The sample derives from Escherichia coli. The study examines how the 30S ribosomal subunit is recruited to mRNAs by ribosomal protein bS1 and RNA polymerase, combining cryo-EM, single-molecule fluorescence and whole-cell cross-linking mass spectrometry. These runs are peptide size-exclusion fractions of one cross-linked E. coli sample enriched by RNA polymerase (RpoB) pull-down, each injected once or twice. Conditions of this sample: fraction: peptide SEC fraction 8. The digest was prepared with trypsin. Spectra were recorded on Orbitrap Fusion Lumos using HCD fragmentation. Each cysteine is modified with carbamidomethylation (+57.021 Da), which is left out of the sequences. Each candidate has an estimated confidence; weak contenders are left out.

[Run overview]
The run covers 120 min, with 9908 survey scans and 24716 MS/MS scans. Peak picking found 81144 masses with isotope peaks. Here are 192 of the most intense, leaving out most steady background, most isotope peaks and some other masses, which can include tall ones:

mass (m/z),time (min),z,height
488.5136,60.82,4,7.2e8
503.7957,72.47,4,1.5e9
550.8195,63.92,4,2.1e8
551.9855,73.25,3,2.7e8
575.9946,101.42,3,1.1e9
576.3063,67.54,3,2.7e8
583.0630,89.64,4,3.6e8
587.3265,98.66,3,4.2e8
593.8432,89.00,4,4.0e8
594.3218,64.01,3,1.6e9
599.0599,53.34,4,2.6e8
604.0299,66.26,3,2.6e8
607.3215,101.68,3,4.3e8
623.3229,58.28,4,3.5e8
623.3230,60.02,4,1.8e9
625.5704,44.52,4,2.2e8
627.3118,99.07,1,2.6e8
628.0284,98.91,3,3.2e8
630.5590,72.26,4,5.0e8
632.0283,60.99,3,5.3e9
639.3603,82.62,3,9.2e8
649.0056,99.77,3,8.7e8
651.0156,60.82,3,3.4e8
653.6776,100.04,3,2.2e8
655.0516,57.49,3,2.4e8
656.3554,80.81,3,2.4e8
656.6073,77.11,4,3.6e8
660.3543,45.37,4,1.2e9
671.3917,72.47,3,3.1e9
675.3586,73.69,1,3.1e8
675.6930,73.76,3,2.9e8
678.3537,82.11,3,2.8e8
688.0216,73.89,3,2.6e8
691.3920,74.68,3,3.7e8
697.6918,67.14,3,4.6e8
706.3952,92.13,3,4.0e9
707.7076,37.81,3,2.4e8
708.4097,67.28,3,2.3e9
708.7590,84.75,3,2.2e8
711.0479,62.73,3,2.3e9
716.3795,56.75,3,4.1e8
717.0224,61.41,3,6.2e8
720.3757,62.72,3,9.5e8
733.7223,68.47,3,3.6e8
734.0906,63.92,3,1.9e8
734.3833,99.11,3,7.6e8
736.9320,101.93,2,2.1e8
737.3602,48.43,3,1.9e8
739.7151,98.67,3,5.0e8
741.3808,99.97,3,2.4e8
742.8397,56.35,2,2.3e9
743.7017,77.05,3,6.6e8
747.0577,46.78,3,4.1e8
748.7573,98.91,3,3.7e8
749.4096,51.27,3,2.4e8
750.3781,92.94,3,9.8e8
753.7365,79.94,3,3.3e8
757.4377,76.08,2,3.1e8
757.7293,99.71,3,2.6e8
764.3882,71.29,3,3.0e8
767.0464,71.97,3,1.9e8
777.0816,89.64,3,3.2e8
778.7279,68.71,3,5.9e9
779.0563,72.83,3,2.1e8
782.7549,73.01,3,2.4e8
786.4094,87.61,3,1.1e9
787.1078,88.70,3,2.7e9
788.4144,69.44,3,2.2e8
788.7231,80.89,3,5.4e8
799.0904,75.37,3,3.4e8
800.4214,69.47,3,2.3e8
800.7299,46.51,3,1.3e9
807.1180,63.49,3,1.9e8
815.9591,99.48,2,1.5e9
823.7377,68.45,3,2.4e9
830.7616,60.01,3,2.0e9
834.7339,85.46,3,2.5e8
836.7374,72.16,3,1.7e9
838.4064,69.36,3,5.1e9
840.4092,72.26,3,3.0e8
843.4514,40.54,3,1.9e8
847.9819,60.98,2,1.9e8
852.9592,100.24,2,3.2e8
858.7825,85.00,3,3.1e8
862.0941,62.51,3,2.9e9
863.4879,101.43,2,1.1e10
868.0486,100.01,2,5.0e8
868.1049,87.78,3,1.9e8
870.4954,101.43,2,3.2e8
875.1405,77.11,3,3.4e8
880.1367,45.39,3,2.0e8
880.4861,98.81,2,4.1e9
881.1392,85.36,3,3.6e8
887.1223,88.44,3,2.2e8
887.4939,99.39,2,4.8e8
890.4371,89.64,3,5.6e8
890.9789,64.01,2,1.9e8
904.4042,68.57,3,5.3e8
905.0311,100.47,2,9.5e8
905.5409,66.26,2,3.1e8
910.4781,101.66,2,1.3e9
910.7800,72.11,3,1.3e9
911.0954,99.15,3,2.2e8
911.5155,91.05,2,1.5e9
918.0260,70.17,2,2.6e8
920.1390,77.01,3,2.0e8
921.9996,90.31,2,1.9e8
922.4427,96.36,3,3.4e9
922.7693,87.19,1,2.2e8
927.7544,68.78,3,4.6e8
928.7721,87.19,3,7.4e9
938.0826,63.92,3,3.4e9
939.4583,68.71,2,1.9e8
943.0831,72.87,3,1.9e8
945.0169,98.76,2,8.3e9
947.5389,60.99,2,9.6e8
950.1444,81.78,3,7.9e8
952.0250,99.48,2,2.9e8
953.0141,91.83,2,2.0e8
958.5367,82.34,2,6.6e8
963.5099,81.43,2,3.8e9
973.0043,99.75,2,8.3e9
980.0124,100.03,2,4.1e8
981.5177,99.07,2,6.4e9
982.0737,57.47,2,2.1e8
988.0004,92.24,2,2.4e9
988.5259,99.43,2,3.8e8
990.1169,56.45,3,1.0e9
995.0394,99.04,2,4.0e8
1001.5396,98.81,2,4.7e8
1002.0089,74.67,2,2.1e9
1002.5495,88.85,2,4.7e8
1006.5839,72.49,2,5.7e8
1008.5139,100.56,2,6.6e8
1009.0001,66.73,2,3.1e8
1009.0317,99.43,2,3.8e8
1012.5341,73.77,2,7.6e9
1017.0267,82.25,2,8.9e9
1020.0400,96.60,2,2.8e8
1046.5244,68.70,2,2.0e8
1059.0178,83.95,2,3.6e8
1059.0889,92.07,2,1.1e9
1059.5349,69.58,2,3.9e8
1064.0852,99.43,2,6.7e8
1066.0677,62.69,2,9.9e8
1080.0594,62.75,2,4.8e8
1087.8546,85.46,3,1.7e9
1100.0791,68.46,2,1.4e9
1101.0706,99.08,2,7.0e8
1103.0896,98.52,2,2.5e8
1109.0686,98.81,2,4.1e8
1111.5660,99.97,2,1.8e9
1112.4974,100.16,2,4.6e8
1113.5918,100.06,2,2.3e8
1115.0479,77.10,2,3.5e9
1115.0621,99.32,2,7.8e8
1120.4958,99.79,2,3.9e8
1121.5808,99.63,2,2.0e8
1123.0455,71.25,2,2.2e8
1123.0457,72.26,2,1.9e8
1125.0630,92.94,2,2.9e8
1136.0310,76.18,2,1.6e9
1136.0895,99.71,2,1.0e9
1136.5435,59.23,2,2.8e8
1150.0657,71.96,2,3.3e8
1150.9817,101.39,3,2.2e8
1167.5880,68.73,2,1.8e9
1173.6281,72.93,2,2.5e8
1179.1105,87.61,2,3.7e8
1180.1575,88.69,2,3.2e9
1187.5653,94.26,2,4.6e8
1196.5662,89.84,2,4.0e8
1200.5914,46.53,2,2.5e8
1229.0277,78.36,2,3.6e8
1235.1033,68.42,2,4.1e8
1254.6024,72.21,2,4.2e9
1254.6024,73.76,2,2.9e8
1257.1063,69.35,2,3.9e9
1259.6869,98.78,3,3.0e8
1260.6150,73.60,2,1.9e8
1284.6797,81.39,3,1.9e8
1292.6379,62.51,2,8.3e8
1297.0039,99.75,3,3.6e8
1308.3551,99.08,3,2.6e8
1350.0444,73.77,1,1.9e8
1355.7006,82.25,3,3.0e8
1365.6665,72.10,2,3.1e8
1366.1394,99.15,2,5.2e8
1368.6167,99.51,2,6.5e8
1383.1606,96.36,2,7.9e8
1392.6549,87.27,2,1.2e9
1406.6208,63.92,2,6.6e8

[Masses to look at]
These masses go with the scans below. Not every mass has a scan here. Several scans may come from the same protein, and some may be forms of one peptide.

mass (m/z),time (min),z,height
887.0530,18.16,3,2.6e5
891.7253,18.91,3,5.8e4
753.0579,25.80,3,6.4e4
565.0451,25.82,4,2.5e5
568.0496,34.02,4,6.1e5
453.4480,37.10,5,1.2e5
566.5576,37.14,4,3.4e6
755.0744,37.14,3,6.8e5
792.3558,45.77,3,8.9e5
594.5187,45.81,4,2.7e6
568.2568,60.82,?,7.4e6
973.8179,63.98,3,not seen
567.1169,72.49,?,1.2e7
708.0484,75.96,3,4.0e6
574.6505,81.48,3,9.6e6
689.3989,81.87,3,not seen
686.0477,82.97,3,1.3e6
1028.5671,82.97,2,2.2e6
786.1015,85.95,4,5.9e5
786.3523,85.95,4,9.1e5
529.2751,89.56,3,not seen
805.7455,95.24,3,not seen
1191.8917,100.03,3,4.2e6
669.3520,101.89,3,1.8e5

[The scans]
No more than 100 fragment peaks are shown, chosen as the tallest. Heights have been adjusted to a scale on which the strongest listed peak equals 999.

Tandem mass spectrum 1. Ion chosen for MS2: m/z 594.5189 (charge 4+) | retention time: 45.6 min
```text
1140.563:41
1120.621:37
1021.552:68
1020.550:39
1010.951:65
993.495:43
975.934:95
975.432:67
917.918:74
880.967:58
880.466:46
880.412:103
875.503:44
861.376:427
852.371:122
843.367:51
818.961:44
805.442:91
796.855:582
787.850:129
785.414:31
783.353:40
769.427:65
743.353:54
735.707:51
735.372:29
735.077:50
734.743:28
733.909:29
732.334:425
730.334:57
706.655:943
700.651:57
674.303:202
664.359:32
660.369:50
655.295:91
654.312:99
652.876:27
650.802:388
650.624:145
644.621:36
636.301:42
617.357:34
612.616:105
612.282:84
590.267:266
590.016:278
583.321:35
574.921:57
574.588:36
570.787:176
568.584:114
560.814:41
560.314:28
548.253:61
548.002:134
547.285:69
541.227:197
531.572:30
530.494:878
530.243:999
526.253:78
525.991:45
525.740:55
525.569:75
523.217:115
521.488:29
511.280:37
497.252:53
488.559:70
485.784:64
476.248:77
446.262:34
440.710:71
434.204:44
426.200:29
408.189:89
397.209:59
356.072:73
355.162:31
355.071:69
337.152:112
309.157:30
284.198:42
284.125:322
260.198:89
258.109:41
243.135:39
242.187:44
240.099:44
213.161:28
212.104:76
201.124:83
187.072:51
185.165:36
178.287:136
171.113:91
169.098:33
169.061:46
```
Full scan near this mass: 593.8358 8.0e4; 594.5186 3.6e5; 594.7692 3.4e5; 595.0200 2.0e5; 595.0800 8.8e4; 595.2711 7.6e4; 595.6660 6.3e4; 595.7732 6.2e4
Proposed peptide: EGAPADLEEYCFIHCHGELK, 99%
Peaks accounted for:
mz,ion
169.061,b2-H2O
169.098,internal-AP
187.072,b2
240.099,b3-H2O
242.187,y2-H2O
243.135,internal-LE
258.109,b3
260.198,y2
284.125,internal-PAD
337.152,b4-H2O
355.162,b4
397.209,internal-PADL
408.189,b5-H2O
426.200,b5
434.204,y10^3
440.710,y7^2
446.262,y4
488.559,y11^3
497.252,y8^2
523.217,b6-H2O
526.253,internal-PADLE
530.243,y17^4
530.494,y17^4 M+1
531.572,y12^3
541.227,b6
548.002,y18^4
548.253,y18^4 M+1
570.787,y9^2
574.588,y13^3
574.921,y13^3 M+1
583.321,y5
590.016,precursor-H2O^4
590.267,precursor-NH3^4
612.282,y14^3
612.616,y14^3 M+1
636.301,b7-H2O
650.624,y15^3
650.802,y10^2
654.312,b7
655.295,internal-PADLEE
674.303,y16^3
706.655,y17^3
730.334,y18^3
732.334,y11^2
743.353,y6
783.353,b8
787.850,y12-H2O^2
796.855,y12^2
852.371,y13-H2O^2
861.376,y13^2
880.412,y7
917.918,y14^2
975.432,y15^2
975.934,y15^2 M+1
993.495,y8
1010.951,y16^2
1140.563,y9

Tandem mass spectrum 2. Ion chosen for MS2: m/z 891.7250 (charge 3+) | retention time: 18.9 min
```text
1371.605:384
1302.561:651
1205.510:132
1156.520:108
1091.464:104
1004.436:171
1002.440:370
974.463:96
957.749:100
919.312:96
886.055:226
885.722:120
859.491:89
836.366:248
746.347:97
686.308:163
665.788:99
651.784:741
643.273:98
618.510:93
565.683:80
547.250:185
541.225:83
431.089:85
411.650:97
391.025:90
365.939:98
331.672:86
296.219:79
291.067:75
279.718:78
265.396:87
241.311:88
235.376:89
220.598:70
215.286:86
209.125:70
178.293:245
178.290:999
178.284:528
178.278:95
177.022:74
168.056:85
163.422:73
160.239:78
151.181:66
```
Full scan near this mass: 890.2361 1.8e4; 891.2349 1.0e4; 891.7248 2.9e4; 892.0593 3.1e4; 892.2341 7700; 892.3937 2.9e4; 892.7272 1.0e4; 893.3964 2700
Proposed peptide: KDE(me)PTQSSDPGSQPNSEEQAGGEER, 20%; or KDEPTQSSD(me)PGSQPNSEEQAGGEER, 10%; or KD(me)EPTQSSDPGSQPNSEEQAGGEER, 10%; or another sequence or form, 60%
The peaks do not settle the modification site.
Fragments explained for the first candidate:
mz,ion
547.250,y5
643.273,y12-NH3^2
651.784,y12^2
686.308,b13^2
746.347,y7
836.366,y16^2
885.722,precursor-H2O^3
886.055,precursor-NH3^3
1002.440,b9
1004.436,y9
1091.464,y10
1156.520,b11
1205.510,y11
1302.561,y12
1371.605,b13

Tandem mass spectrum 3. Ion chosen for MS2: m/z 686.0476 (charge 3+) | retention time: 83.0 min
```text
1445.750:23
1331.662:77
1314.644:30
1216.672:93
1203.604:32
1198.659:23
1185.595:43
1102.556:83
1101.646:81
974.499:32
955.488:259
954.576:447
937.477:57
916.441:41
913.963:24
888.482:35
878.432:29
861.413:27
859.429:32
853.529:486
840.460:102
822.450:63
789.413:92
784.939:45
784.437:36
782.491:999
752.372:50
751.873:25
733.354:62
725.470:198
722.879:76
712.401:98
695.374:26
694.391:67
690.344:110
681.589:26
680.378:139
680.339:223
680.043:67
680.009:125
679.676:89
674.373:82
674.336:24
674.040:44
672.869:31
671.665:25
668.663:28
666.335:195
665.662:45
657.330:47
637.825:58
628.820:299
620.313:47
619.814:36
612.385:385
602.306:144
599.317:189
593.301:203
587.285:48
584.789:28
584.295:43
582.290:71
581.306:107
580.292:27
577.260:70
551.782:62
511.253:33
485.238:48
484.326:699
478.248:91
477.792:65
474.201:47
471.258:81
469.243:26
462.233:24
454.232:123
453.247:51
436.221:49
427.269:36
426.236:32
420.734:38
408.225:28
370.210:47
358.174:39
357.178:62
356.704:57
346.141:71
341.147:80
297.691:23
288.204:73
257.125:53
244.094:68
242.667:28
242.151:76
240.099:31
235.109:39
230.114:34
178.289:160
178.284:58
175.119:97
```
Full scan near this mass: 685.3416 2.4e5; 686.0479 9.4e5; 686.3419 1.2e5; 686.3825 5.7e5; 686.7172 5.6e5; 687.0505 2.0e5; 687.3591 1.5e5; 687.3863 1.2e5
Proposed peptide: QQTIGALQDFTAGLQPVLR, 99%
Peaks accounted for:
mz,ion
175.119,y1
230.114,internal-QT
240.099,b2-NH3
242.151,internal-LQ
242.667,y4^2
244.094,internal-QD
257.125,b2
288.204,y2
341.147,b3-NH3
357.178,internal-LQD
358.174,b3
370.210,internal-GALQ
427.269,y8^2
453.247,b4-H2O
454.232,b4-NH3
471.258,b4
477.792,y9^2
484.326,y4
511.253,b5-NH3
581.306,b6-H2O
582.290,b6-NH3
599.317,b6
612.385,y5
672.869,y12^2
680.043,precursor-H2O^3
680.378,precursor-NH3^3
694.391,b7-H2O
695.374,b7-NH3
712.401,b7
725.470,y6
782.491,y7
784.437,y15-H2O^2
784.939,y15-H2O^2 M+1
822.450,b8-H2O
840.460,b8
853.529,y8
937.477,b9-H2O
954.576,y9
955.488,b9
1101.646,y10
1102.556,b10
1185.595,b11-H2O
1198.659,y11-H2O
1203.604,b11
1216.672,y11
1314.644,b13-NH3
1331.662,b13

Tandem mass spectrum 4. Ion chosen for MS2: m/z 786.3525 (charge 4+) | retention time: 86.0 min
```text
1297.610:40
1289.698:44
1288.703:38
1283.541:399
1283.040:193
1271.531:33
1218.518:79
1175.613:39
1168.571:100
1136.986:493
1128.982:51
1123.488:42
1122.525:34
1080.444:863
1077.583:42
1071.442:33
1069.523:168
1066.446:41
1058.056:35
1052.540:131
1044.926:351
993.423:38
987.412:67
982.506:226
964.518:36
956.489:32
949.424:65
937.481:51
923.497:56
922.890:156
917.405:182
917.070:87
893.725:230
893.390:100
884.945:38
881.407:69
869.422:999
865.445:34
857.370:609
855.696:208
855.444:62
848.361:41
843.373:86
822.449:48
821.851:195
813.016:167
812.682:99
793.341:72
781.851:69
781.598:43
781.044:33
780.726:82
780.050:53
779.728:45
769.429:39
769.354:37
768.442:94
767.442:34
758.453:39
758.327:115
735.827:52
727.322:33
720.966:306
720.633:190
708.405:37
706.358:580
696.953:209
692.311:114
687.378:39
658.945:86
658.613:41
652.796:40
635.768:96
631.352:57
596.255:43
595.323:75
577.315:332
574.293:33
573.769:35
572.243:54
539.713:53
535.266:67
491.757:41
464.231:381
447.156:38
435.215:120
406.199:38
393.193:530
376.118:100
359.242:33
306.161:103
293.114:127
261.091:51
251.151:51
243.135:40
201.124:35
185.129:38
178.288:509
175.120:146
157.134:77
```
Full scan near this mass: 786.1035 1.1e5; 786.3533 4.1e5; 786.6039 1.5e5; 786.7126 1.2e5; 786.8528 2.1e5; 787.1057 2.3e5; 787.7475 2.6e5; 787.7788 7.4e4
Proposed peptide: IHCMQHWYNLSDGAMEDALYEIASMR with an M+1 precursor, 99%
Peaks accounted for:
mz,ion
157.134,internal-AL-CO
175.120,y1
185.129,internal-AL
201.124,internal-LS
243.135,internal-EI
251.151,b2
261.091,internal-ME
293.114,internal-YE
306.161,y2
376.118,internal-MED
393.193,y3
406.199,internal-LYE
435.215,y7^2
447.156,internal-AMED
464.231,y4
491.757,y8^2
577.315,y5
635.768,b9^2
658.613,b16^3
658.945,b16^3 M+1
692.311,b10^2
696.953,b17^3
706.358,y6
720.633,b18^3
720.966,b18^3 M+1
735.827,b11^2
758.327,b19^3
781.598,precursor-H2O^4
781.851,precursor-NH3^4
793.341,b12^2
812.682,b20^3
813.016,b20^3 M+1
821.851,b13^2
848.361,b14-H2O^2
855.696,b21^3
857.370,b14^2
869.422,y7
893.390,b22^3
893.725,b22^3 M+1
917.070,b23^3
917.405,b23^3 M+1
922.890,b15^2
982.506,y8
987.412,b16^2
993.423,b7
1044.926,b17^2
1071.442,b18-H2O^2
1080.444,b18^2
1136.986,b19^2
1168.571,y10
1218.518,b20^2
1283.040,b21^2
1283.541,b21^2 M+1
1297.610,y11

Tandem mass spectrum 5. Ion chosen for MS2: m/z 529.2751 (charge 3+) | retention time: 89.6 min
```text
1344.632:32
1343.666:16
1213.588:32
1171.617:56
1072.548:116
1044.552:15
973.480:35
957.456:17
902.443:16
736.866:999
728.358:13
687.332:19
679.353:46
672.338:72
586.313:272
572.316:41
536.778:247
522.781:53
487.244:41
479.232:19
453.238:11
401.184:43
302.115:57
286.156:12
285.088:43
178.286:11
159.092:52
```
Proposed peptide: LQ(deam)GVDSVMTPPERR, 40%; or LQ(deam)GDVSVMTPPERR, 10%; or another sequence or form, 50%
These differ by one swap of neighbours.
Fragments explained for the first candidate:
mz,ion
536.778,y9^2
672.338,y12^2
1072.548,y9
1343.666,y12

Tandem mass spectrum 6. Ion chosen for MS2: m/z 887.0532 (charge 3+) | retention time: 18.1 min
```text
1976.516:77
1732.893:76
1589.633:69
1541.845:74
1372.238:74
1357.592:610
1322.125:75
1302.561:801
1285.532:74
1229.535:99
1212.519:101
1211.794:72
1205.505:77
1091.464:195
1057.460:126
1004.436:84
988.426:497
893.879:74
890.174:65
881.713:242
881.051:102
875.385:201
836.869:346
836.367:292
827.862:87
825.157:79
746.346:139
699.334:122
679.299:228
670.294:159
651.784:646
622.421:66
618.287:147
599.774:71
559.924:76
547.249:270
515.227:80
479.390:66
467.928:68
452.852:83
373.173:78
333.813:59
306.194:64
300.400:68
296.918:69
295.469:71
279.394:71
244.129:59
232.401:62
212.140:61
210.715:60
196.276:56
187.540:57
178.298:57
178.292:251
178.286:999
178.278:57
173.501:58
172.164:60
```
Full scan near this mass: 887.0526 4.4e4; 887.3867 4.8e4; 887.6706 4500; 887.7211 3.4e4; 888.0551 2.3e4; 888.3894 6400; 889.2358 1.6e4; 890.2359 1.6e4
Proposed peptide: KDEPTQSSDPGSQPNSEEQAGGEER, 99%
Peaks accounted for:
mz,ion
244.129,b2
373.173,b3
547.249,y5
618.287,y6
651.784,y12^2
670.294,b13-H2O^2
679.299,b13^2
699.334,b6
746.346,y7
836.367,y16^2
836.869,y16^2 M+1
875.385,y8
881.051,precursor-H2O^3
893.879,y17^2
988.426,b9
1004.436,y9
1091.464,y10
1205.505,y11
1229.535,b12
1285.532,y12-NH3
1302.561,y12
1357.592,b13

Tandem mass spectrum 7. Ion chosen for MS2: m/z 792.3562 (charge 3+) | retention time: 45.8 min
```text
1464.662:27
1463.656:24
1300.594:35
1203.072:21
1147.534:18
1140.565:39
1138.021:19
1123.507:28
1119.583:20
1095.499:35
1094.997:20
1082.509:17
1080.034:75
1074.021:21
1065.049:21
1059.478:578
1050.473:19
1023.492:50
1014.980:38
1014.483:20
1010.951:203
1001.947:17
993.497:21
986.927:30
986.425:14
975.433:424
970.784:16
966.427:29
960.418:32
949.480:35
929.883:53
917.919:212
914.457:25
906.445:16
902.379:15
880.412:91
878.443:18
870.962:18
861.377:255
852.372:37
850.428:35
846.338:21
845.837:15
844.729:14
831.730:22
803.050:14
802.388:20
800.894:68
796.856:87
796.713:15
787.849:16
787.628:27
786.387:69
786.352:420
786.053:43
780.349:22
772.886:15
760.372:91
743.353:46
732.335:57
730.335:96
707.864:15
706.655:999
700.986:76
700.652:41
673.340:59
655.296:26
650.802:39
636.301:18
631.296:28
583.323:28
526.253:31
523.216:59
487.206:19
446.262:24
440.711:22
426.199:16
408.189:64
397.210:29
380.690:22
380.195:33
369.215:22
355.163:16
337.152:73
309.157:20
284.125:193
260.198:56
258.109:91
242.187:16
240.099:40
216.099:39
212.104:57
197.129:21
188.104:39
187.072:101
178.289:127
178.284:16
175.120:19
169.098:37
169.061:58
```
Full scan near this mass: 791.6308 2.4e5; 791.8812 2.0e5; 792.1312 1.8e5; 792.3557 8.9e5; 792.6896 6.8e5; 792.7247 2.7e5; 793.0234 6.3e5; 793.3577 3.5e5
The same neutral mass as scan 1, in a different charge state and at about the same time. Recurring here: that scan's y11^2, y12^2, y13^2, y14^2, y15^2, y16^2, y17^3 and y18^3.
Proposed peptide: EGAPADLEEYCFIHCHGELK, 99%
Peaks accounted for:
mz,ion
169.061,b2-H2O
169.098,internal-AP
187.072,b2
240.099,b3-H2O
242.187,y2-H2O
258.109,b3
260.198,y2
284.125,internal-PAD
337.152,b4-H2O
355.163,b4
397.210,internal-PADL
408.189,b5-H2O
426.199,b5
440.711,y7^2
446.262,y4
487.206,internal-DLEE
523.216,b6-H2O
526.253,internal-PADLE
583.323,y5
636.301,b7-H2O
650.802,y10^2
655.296,internal-PADLEE
706.655,y17^3
730.335,y18^3
732.335,y11^2
743.353,y6
786.352,precursor-H2O^3
787.849,y12-H2O^2
796.856,y12^2
852.372,y13-H2O^2
861.377,y13^2
880.412,y7
917.919,y14^2
966.427,y15-H2O^2
975.433,y15^2
993.497,y8
1001.947,y16-H2O^2
1010.951,y16^2
1050.473,y17-H2O^2
1059.478,y17^2
1094.997,y18^2
1095.499,y18^2 M+1
1123.507,y19^2
1140.565,y9
1300.594,y10
1463.656,y11
1464.662,y11 M+1

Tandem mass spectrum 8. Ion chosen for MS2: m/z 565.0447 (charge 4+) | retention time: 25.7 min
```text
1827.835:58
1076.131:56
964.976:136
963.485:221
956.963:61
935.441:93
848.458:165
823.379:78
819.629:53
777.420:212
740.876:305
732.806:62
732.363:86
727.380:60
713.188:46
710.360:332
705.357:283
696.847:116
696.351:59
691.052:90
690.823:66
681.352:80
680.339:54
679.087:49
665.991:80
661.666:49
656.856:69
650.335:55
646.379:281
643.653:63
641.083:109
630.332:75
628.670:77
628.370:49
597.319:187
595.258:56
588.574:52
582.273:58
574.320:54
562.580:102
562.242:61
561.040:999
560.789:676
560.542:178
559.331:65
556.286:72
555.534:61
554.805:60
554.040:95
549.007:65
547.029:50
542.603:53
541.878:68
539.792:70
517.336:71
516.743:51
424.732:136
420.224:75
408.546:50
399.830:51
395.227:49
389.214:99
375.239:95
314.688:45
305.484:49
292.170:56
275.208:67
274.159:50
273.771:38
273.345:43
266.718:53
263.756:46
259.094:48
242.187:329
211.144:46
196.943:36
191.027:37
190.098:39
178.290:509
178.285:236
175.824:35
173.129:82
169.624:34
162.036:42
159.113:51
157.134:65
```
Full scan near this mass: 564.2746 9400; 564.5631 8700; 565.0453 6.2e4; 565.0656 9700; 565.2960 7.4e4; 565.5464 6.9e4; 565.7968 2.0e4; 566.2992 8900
Proposed peptide: KSIGLIHQDNSTDAMEEIKK, 99%
Peaks accounted for:
mz,ion
242.187,internal-IK
259.094,internal-EE
275.208,y2
314.688,y5-H2O^2
375.239,b7^2
389.214,y6^2
424.732,y7^2
517.336,y4
560.542,precursor-H2O^4
560.789,precursor-NH3^4
561.040,precursor-NH3^4 M+1
597.319,b11^2
628.370,y5-H2O
643.653,y17^3
646.379,y5
681.352,y18^3
690.823,y12^2
696.351,b13-H2O^2
696.847,b13-NH3^2
705.357,b13^2
710.360,y19^3
732.363,b14-NH3^2
740.876,b14^2
777.420,y6
823.379,y14^2
848.458,y7
935.441,b17^2
963.485,y8
964.976,y17^2

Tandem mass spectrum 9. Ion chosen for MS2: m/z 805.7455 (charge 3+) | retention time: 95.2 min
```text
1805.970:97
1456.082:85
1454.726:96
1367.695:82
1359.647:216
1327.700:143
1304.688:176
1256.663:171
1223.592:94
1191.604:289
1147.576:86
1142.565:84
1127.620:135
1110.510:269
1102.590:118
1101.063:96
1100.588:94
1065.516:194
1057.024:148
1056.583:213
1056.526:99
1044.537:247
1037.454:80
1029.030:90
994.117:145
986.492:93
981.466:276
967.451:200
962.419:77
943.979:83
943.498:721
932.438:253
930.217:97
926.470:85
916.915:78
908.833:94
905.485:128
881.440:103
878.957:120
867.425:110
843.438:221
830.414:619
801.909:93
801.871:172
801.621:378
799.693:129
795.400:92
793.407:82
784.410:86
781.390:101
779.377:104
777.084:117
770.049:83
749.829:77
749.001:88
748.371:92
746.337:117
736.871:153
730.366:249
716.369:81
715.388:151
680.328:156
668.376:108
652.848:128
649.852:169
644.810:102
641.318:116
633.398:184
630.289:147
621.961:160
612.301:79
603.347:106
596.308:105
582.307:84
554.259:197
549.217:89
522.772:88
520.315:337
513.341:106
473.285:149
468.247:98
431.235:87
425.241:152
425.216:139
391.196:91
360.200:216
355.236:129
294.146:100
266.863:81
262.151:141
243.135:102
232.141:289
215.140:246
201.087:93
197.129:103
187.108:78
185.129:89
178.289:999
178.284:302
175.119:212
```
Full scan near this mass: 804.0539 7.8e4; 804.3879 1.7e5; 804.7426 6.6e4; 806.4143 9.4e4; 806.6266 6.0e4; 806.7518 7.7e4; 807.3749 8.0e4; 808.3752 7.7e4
Proposed peptide: EISLSEAPNFAEAIIN(deam)NQIQGR, 55%; or EISLSEAPNFAEAIINN(deam)QIQGR, 30%; or EISLSEAPNFAEAIINNQ(deam)IQGR, 10%
The peaks do not settle the modification site.
Fragments explained for the first candidate:
mz,ion
175.119,y1
215.140,a2
232.141,y2
243.135,b2
360.200,y3
425.241,b4-H2O
473.285,y4
630.289,internal-PNFAEA
641.318,b6-H2O
715.388,y6
730.366,b7
830.414,y7
843.438,y15^2
878.957,y16^2
926.470,y8-NH3
943.498,y8
1056.583,y9
1127.620,y10
1256.663,y11
1327.700,y12
1359.647,b13
1454.726,b14-H2O

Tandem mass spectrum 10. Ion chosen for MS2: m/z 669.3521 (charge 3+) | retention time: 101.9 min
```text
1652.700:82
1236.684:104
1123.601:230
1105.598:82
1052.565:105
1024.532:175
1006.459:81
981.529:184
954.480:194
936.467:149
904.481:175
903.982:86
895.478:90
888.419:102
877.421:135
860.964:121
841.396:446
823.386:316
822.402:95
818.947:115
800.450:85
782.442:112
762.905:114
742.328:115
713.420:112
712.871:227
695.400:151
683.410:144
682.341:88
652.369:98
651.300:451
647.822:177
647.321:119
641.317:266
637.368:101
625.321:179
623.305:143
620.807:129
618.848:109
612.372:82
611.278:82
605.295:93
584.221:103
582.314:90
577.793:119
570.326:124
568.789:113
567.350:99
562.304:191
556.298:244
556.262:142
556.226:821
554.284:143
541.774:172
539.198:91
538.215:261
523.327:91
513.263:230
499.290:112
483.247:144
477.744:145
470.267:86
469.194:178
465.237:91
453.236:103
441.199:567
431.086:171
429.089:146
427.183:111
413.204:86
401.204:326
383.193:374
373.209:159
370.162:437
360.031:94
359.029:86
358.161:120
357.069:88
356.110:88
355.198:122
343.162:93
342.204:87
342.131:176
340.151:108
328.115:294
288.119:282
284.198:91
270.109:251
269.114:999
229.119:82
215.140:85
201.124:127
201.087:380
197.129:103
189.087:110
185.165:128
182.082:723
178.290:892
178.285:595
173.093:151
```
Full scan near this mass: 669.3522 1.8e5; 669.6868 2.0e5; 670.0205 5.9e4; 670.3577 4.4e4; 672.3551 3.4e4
Proposed peptide: AESIPEDVIAGASALVLTSY, 99%
Peaks accounted for:
mz,ion
173.093,a2
182.082,y1
201.087,b2
269.114,y2
270.109,b3-H2O
284.198,internal-VIA
288.119,b3
342.131,internal-PED
370.162,y3
373.209,a4
383.193,b4-H2O
401.204,b4
441.199,internal-PEDV
465.237,y4-H2O
483.247,y4
554.284,internal-PEDVI
582.314,y5
625.321,internal-PEDVIA
695.400,y6
742.328,b7
823.386,b8-H2O
841.396,b8
936.467,b9-H2O
954.480,b9
981.529,y10
1052.565,y11

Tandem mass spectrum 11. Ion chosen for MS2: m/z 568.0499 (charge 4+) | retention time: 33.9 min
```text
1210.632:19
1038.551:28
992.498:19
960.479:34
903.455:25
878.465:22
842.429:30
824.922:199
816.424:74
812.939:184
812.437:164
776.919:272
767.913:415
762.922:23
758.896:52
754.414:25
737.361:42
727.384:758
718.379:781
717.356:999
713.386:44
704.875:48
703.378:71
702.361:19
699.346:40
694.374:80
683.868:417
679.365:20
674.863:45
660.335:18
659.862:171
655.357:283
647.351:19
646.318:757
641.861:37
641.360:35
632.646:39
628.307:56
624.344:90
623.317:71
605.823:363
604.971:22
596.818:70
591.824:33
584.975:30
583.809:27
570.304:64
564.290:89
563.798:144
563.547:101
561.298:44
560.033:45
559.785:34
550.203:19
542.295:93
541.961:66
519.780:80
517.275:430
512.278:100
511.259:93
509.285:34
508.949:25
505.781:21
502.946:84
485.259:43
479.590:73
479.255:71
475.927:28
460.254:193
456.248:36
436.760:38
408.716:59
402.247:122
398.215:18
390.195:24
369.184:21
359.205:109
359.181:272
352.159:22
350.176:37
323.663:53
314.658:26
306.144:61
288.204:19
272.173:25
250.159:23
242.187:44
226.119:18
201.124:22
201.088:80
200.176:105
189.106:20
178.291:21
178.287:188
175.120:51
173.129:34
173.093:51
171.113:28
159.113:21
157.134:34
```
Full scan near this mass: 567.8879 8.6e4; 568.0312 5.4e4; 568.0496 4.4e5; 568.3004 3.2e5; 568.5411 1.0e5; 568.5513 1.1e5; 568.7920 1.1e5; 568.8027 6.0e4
Proposed peptide: SLGQHRYPVTAVGSVAEDNLR, 99%
Peaks accounted for:
mz,ion
171.113,internal-LG
173.093,internal-TA
173.129,a2
175.120,y1
201.088,internal-AE
201.124,b2
288.204,y2
314.658,y5-H2O^2
323.663,y5^2
350.176,y6-H2O^2
359.181,y6^2
402.247,y3
408.716,y7^2
456.248,b13^3
485.259,b14^3
517.275,y4
519.780,b9^2
541.961,b16^3
542.295,b16^3 M+1
561.298,b10-H2O^2
563.547,precursor-H2O^4
563.798,precursor-NH3^4
570.304,b10^2
584.975,b17^3
596.818,b11-H2O^2
605.823,b11^2
623.317,b18^3
628.307,y5-H2O
646.318,y5
655.357,b12^2
674.863,b13-H2O^2
679.365,b6
683.868,b13^2
699.346,y6-H2O
717.356,y6
718.379,b14-H2O^2
727.384,b14^2
767.913,b15-H2O^2
776.919,b15^2
812.437,b16^2
812.939,b16^2 M+1
816.424,y7
842.429,b7
903.455,y8
960.479,y9
1038.551,b9
1210.632,b11

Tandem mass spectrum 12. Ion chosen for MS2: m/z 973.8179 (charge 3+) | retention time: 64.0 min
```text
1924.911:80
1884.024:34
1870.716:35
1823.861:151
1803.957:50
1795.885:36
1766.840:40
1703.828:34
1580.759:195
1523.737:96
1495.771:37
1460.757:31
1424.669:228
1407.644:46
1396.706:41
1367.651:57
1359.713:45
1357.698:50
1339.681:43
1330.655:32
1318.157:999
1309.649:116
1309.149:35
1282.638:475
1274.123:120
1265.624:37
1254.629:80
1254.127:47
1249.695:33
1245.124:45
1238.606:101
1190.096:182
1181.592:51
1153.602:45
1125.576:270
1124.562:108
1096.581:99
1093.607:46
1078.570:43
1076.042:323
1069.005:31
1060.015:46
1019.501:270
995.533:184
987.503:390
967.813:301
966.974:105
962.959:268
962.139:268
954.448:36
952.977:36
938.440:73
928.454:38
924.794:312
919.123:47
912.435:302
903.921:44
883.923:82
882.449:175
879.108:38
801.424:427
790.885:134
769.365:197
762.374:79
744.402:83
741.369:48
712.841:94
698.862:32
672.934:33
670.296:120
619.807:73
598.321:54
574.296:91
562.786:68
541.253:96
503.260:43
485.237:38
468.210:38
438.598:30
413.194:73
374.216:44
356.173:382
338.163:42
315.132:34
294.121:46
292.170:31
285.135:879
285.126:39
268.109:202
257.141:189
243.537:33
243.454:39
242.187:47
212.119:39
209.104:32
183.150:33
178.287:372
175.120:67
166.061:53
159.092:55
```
Proposed peptide: FHAGQEVLLTGWGVGENHWGGLAEQAR, 99%
Peaks accounted for:
mz,ion
159.092,immonium W
175.120,y1
209.104,internal-HA
257.141,a2
285.135,b2
315.132,internal-GQE
338.163,b3-H2O
356.173,b3
374.216,y3
413.194,b4
503.260,y4
541.253,b5
562.786,y10^2
574.296,y5
619.807,y11^2
670.296,b6
698.862,b13^2
712.841,y13^2
741.369,a7
744.402,y7
762.374,y14^2
769.365,b7
790.885,y15^2
801.424,y8
879.108,y25^3
882.449,b8
883.923,y16^2
903.921,y17-NH3^2
912.435,y17^2
924.794,y26^3
954.448,y18-NH3^2
962.959,y18^2
966.974,b18^2
967.813,precursor-H2O^3
987.503,y9
995.533,b9
1019.501,y19^2
1060.015,b19^2
1076.042,y20^2
1078.570,b10-H2O
1096.581,b10
1124.562,y10
1125.576,y21^2
1153.602,b11
1181.592,y22-NH3^2
1190.096,y22^2
1238.606,y11
1245.124,y23-H2O^2
1254.127,y23^2
1254.629,y23^2 M+1
1274.123,y24-NH3^2
1282.638,y24^2
1309.149,y25-H2O^2
1309.649,y25-NH3^2
1318.157,y25^2
1339.681,b12
1367.651,y12
1396.706,b13
1407.644,y13-NH3
1424.669,y13
1495.771,b14
1523.737,y14
1580.759,y15
1766.840,y16
1795.885,b17
1823.861,y17
1924.911,y18

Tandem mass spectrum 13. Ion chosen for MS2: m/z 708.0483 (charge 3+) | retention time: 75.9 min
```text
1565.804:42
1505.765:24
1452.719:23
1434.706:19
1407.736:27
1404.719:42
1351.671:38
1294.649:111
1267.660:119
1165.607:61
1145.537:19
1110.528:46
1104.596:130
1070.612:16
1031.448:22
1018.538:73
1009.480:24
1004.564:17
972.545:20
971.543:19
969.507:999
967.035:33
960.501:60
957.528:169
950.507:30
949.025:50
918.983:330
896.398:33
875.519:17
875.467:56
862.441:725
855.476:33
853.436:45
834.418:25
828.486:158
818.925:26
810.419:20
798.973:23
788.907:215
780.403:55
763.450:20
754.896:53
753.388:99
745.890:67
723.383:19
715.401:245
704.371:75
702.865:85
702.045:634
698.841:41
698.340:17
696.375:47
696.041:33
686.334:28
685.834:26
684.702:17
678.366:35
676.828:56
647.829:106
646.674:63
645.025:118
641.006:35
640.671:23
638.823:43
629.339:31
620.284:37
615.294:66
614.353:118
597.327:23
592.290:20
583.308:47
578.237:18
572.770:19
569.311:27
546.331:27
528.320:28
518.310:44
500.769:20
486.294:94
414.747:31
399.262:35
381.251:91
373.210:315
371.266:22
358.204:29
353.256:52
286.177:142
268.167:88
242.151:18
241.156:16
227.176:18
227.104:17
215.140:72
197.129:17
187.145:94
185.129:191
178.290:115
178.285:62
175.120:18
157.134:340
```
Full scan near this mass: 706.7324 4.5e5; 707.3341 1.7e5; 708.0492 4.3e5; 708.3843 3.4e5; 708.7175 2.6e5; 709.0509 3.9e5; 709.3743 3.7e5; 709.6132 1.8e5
Proposed peptide: ALTLFATHYFELTQLPEK, 99%
Peaks accounted for:
mz,ion
157.134,a2
185.129,b2
187.145,internal-LT-CO
197.129,internal-LT-H2O
215.140,internal-LT
227.104,internal-PE
242.151,internal-QL
268.167,b3-H2O
286.177,b3
358.204,y6^2
371.266,a4
373.210,y3
381.251,b4-H2O
399.262,b4
414.747,y7^2
486.294,y4
500.769,b9-H2O^2
528.320,b5-H2O
546.331,b5
583.308,b10^2
597.327,y5-NH3
614.353,y5
638.823,b11-H2O^2
646.674,y16^3
647.829,b11^2
702.045,precursor-H2O^3
702.865,y11^2
704.371,b12^2
715.401,y6
745.890,b13-H2O^2
753.388,y12^2
754.896,b13^2
788.907,y13^2
810.419,b14-NH3^2
818.925,b14^2
828.486,y7
853.436,y14-H2O^2
855.476,b8
862.441,y14^2
875.467,b15^2
918.983,y15^2
957.528,y8
960.501,y16-H2O^2
969.507,y16^2
1018.538,b9
1104.596,y9
1165.607,b10
1267.660,y10
1294.649,b11
1404.719,y11
1407.736,b12
1505.765,y12

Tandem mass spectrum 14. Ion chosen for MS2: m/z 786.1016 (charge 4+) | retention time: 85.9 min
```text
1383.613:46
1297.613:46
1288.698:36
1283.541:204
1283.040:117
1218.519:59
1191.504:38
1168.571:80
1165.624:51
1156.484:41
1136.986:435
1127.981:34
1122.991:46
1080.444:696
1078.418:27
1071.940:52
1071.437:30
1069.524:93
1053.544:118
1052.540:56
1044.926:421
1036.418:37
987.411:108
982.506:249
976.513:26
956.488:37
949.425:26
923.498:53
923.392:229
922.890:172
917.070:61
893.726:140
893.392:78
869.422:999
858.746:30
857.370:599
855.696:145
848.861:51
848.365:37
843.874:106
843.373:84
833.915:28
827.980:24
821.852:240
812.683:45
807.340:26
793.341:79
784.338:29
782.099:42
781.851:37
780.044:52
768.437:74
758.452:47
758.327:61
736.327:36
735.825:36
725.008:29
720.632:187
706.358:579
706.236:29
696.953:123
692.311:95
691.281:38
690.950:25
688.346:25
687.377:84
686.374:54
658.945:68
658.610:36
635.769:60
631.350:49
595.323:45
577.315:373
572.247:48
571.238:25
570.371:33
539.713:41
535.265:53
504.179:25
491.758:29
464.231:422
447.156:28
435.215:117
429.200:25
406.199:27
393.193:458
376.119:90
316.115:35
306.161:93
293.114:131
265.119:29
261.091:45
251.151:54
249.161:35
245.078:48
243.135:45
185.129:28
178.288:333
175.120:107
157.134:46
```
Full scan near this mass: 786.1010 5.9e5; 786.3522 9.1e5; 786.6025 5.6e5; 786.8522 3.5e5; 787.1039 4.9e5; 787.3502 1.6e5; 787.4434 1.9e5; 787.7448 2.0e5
Proposed peptide: IHCMQHWYNLSDGAMEDALYEIASMR, 99%
Peaks accounted for:
mz,ion
157.134,internal-AL-CO
175.120,y1
185.129,internal-AL
243.135,internal-EI
245.078,internal-ED
251.151,b2
261.091,internal-ME
265.119,internal-YE-CO
293.114,internal-YE
306.161,y2
316.115,internal-EDA
376.119,internal-MED
393.193,y3
406.199,internal-LYE
429.200,internal-EDAL
435.215,y7^2
447.156,internal-AMED
464.231,y4
491.758,y8^2
577.315,y5
635.769,b9^2
658.610,b16^3
658.945,b16^3 M+1
688.346,y6-H2O
692.311,b10^2
696.953,b17^3
706.358,y6
720.632,b18^3
735.825,b11^2
736.327,b11^2 M+1
758.327,b19^3
781.851,precursor-NH3^4
782.099,precursor-NH3^4 M+1
784.338,b12-H2O^2
793.341,b12^2
807.340,b6
812.683,b20^3
821.852,b13^2
848.365,b14-H2O^2
848.861,b14-NH3^2
855.696,b21^3
857.370,b14^2
869.422,y7
893.392,b22^3
893.726,b22^3 M+1
917.070,b23^3
922.890,b15^2
923.392,b15^2 M+1
982.506,y8
987.411,b16^2
1036.418,b17-NH3^2
1044.926,b17^2
1053.544,y9
1071.437,b18-H2O^2
1071.940,b18-NH3^2
1080.444,b18^2
1127.981,b19-H2O^2
1136.986,b19^2
1156.484,b8
1168.571,y10
1218.519,b20^2
1283.040,b21^2
1283.541,b21^2 M+1
1297.613,y11
1383.613,b10

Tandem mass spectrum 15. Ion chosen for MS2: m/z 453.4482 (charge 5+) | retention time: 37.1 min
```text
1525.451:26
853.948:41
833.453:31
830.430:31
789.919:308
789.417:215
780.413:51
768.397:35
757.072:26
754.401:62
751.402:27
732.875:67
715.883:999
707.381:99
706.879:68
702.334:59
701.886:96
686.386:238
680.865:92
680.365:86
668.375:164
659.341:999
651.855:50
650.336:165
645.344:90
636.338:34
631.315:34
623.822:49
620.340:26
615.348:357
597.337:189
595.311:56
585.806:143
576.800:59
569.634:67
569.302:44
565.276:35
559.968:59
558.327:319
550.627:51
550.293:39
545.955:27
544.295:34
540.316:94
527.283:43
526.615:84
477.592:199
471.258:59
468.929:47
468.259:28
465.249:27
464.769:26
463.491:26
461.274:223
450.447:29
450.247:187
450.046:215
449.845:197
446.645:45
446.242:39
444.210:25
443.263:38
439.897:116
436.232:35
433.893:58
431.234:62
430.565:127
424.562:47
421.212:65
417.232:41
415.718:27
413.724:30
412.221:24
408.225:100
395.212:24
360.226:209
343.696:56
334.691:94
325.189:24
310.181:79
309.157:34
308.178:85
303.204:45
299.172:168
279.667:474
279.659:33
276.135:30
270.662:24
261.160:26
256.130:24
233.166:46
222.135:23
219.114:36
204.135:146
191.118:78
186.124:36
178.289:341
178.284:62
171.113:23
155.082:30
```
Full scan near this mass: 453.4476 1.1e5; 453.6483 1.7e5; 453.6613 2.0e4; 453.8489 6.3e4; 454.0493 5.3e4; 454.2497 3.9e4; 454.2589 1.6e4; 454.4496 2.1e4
Proposed peptide: AGLGHEHKPVGSFLFAGPTGVGK, 99%
Peaks accounted for:
mz,ion
155.082,internal-GP
171.113,internal-GL
186.124,y2-H2O
191.118,internal-FA-CO
204.135,y2
219.114,internal-FA
222.135,y5-H2O^2
233.166,internal-FL-CO
256.130,internal-GPT
261.160,internal-FL
270.662,y6-H2O^2
276.135,internal-FAG
279.667,y6^2
299.172,b4
303.204,y3
308.178,y7^2
334.691,y8-H2O^2
343.696,y8^2
360.226,y4
408.225,y9-H2O^2
412.221,internal-PTGVG
415.718,b8^2
417.232,y9^2
436.232,b5
439.897,b13^3
443.263,y5-H2O
449.845,precursor-H2O^5
450.046,precursor-NH3^5
450.247,precursor-NH3^5 M+1
450.447,precursor-NH3^5 M+2
461.274,y5
464.769,y10-H2O^2
477.592,b14^3
526.615,b15^3
540.316,y6-H2O
550.293,b16^3
550.627,b16^3 M+1
558.327,y6
565.276,b6
569.302,b17^3
569.634,b17^3 M+1
576.800,b12-H2O^2
585.806,b12^2
597.337,y7-H2O
615.348,y7
650.336,b13-H2O^2
659.341,b13^2
668.375,y8-H2O
686.386,y8
702.334,b7
706.879,b14-H2O^2
707.381,b14-H2O^2 M+1
715.883,b14^2
780.413,b15-H2O^2
789.417,b15^2
789.919,b15^2 M+1
830.430,b8
833.453,y9

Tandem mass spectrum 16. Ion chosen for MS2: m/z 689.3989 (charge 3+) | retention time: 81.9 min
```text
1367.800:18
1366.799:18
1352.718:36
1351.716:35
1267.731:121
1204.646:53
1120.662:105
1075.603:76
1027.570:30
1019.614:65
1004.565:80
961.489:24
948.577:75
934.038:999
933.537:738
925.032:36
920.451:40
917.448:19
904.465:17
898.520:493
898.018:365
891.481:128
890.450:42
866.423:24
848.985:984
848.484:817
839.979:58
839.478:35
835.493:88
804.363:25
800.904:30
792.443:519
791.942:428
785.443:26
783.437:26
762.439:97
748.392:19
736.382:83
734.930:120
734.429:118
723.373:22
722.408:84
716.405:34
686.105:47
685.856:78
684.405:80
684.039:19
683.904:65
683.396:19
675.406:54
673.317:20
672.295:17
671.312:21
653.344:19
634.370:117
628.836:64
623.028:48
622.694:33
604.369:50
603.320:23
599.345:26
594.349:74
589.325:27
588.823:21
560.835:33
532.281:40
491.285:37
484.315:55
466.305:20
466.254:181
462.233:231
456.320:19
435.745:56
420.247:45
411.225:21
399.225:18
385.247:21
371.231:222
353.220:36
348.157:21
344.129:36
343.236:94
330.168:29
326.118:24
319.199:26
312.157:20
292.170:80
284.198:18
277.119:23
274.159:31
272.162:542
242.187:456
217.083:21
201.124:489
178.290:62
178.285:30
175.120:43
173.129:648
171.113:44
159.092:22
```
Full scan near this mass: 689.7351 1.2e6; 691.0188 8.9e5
Proposed peptide: SLAVLDTVFTALLQKPHGR, 99%
Peaks accounted for:
mz,ion
171.113,internal-AV
173.129,a2
175.120,y1
201.124,b2
217.083,internal-DT
272.162,b3
284.198,internal-LAV
312.157,internal-LDT-H2O
330.168,internal-LDT
343.236,a4
353.220,b4-H2O
371.231,b4
399.225,internal-AVLD
456.320,a5
466.254,y4
466.305,b5-H2O
484.315,b5
560.835,y10^2
594.349,y5
599.345,b6
622.694,y17^3
623.028,y17^3 M+1
634.370,y11^2
683.396,precursor-H2O^3
683.904,y12^2
684.405,y12^2 M+1
722.408,y6
734.429,y13^2
734.930,y13^2 M+1
791.942,y14^2
792.443,y14^2 M+1
835.493,y7
839.478,y15-H2O^2
839.979,y15-NH3^2
848.484,y15^2
848.985,y15^2 M+1
898.018,y16^2
898.520,y16^2 M+1
925.032,y17-NH3^2
933.537,y17^2
934.038,y17^2 M+1
948.577,y8
1019.614,y9
1120.662,y10
1267.731,y11
1366.799,y12
1367.800,y12 M+1

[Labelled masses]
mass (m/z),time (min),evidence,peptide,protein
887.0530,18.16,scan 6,KDEPTQSSDPGSQPNSEEQAGGEER,clpA
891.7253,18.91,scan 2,KDE(me)PTQSSDPGSQPNSEEQAGGEER (only a guess),"clpA, if the peptide is right"
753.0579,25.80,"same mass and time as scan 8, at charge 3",KSIGLIHQDNSTDAMEEIKK,clpA
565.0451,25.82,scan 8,KSIGLIHQDNSTDAMEEIKK,clpA
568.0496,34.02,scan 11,SLGQHRYPVTAVGSVAEDNLR,srlB
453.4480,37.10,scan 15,AGLGHEHKPVGSFLFAGPTGVGK,clpA
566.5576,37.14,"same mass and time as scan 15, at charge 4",AGLGHEHKPVGSFLFAGPTGVGK,clpA
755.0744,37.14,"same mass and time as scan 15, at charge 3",AGLGHEHKPVGSFLFAGPTGVGK,clpA
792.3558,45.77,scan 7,EGAPADLEEYCFIHCHGELK,srlB
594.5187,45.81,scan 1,EGAPADLEEYCFIHCHGELK,srlB
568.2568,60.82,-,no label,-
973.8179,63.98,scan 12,FHAGQEVLLTGWGVGENHWGGLAEQAR,acuI
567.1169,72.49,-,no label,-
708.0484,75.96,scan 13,ALTLFATHYFELTQLPEK,mutS
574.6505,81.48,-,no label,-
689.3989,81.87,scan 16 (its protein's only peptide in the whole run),SLAVLDTVFTALLQKPHGR,aroB (rests on one peptide)
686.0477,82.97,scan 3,QQTIGALQDFTAGLQPVLR,mutS
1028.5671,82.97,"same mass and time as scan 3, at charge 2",QQTIGALQDFTAGLQPVLR,mutS
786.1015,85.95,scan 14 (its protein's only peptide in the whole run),IHCMQHWYNLSDGAMEDALYEIASMR,insH1 (or a close relative) (rests on one peptide)
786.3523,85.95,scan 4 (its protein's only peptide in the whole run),IHCMQHWYNLSDGAMEDALYEIASMR with an M+1 precursor,insH1 (or a close relative) (rests on one peptide)
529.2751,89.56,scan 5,LQ(deam)GVDSVMTPPERR (only a guess),"acuI, if the peptide is right"
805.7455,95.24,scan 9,EISLSEAPNFAEAIIN(deam)NQIQGR (site uncertain),acuI
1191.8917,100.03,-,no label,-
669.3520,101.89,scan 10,AESIPEDVIAGASALVLTSY,gsk

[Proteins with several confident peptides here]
- Scans 1, 7 and 11: 2 peptides of PTS system glucitol/sorbitol-specific EIIA component (srlB, P05706). These scans cover residues 30-49 and 59-79 of its 123 residues.
- Scans 3 and 13: 2 peptides of DNA mismatch repair protein MutS (mutS, P23909). These scans cover residues 325-343 and 721-738 of its 853 residues.
- Scans 6, 8 and 15: 3 peptides of ATP-dependent Clp protease ATP-binding subunit ClpA (clpA, P0ABI1). These scans cover residues 144-168, 479-501 and 615-634 of its 758 residues. Scan 2 may belong here too.
- Scans 9 and 12: 2 peptides of Probable acrylyl-CoA reductase AcuI (acuI, P26646). These scans cover residues 77-103 and 297-318 of its 324 residues. Scan 5 may belong here too.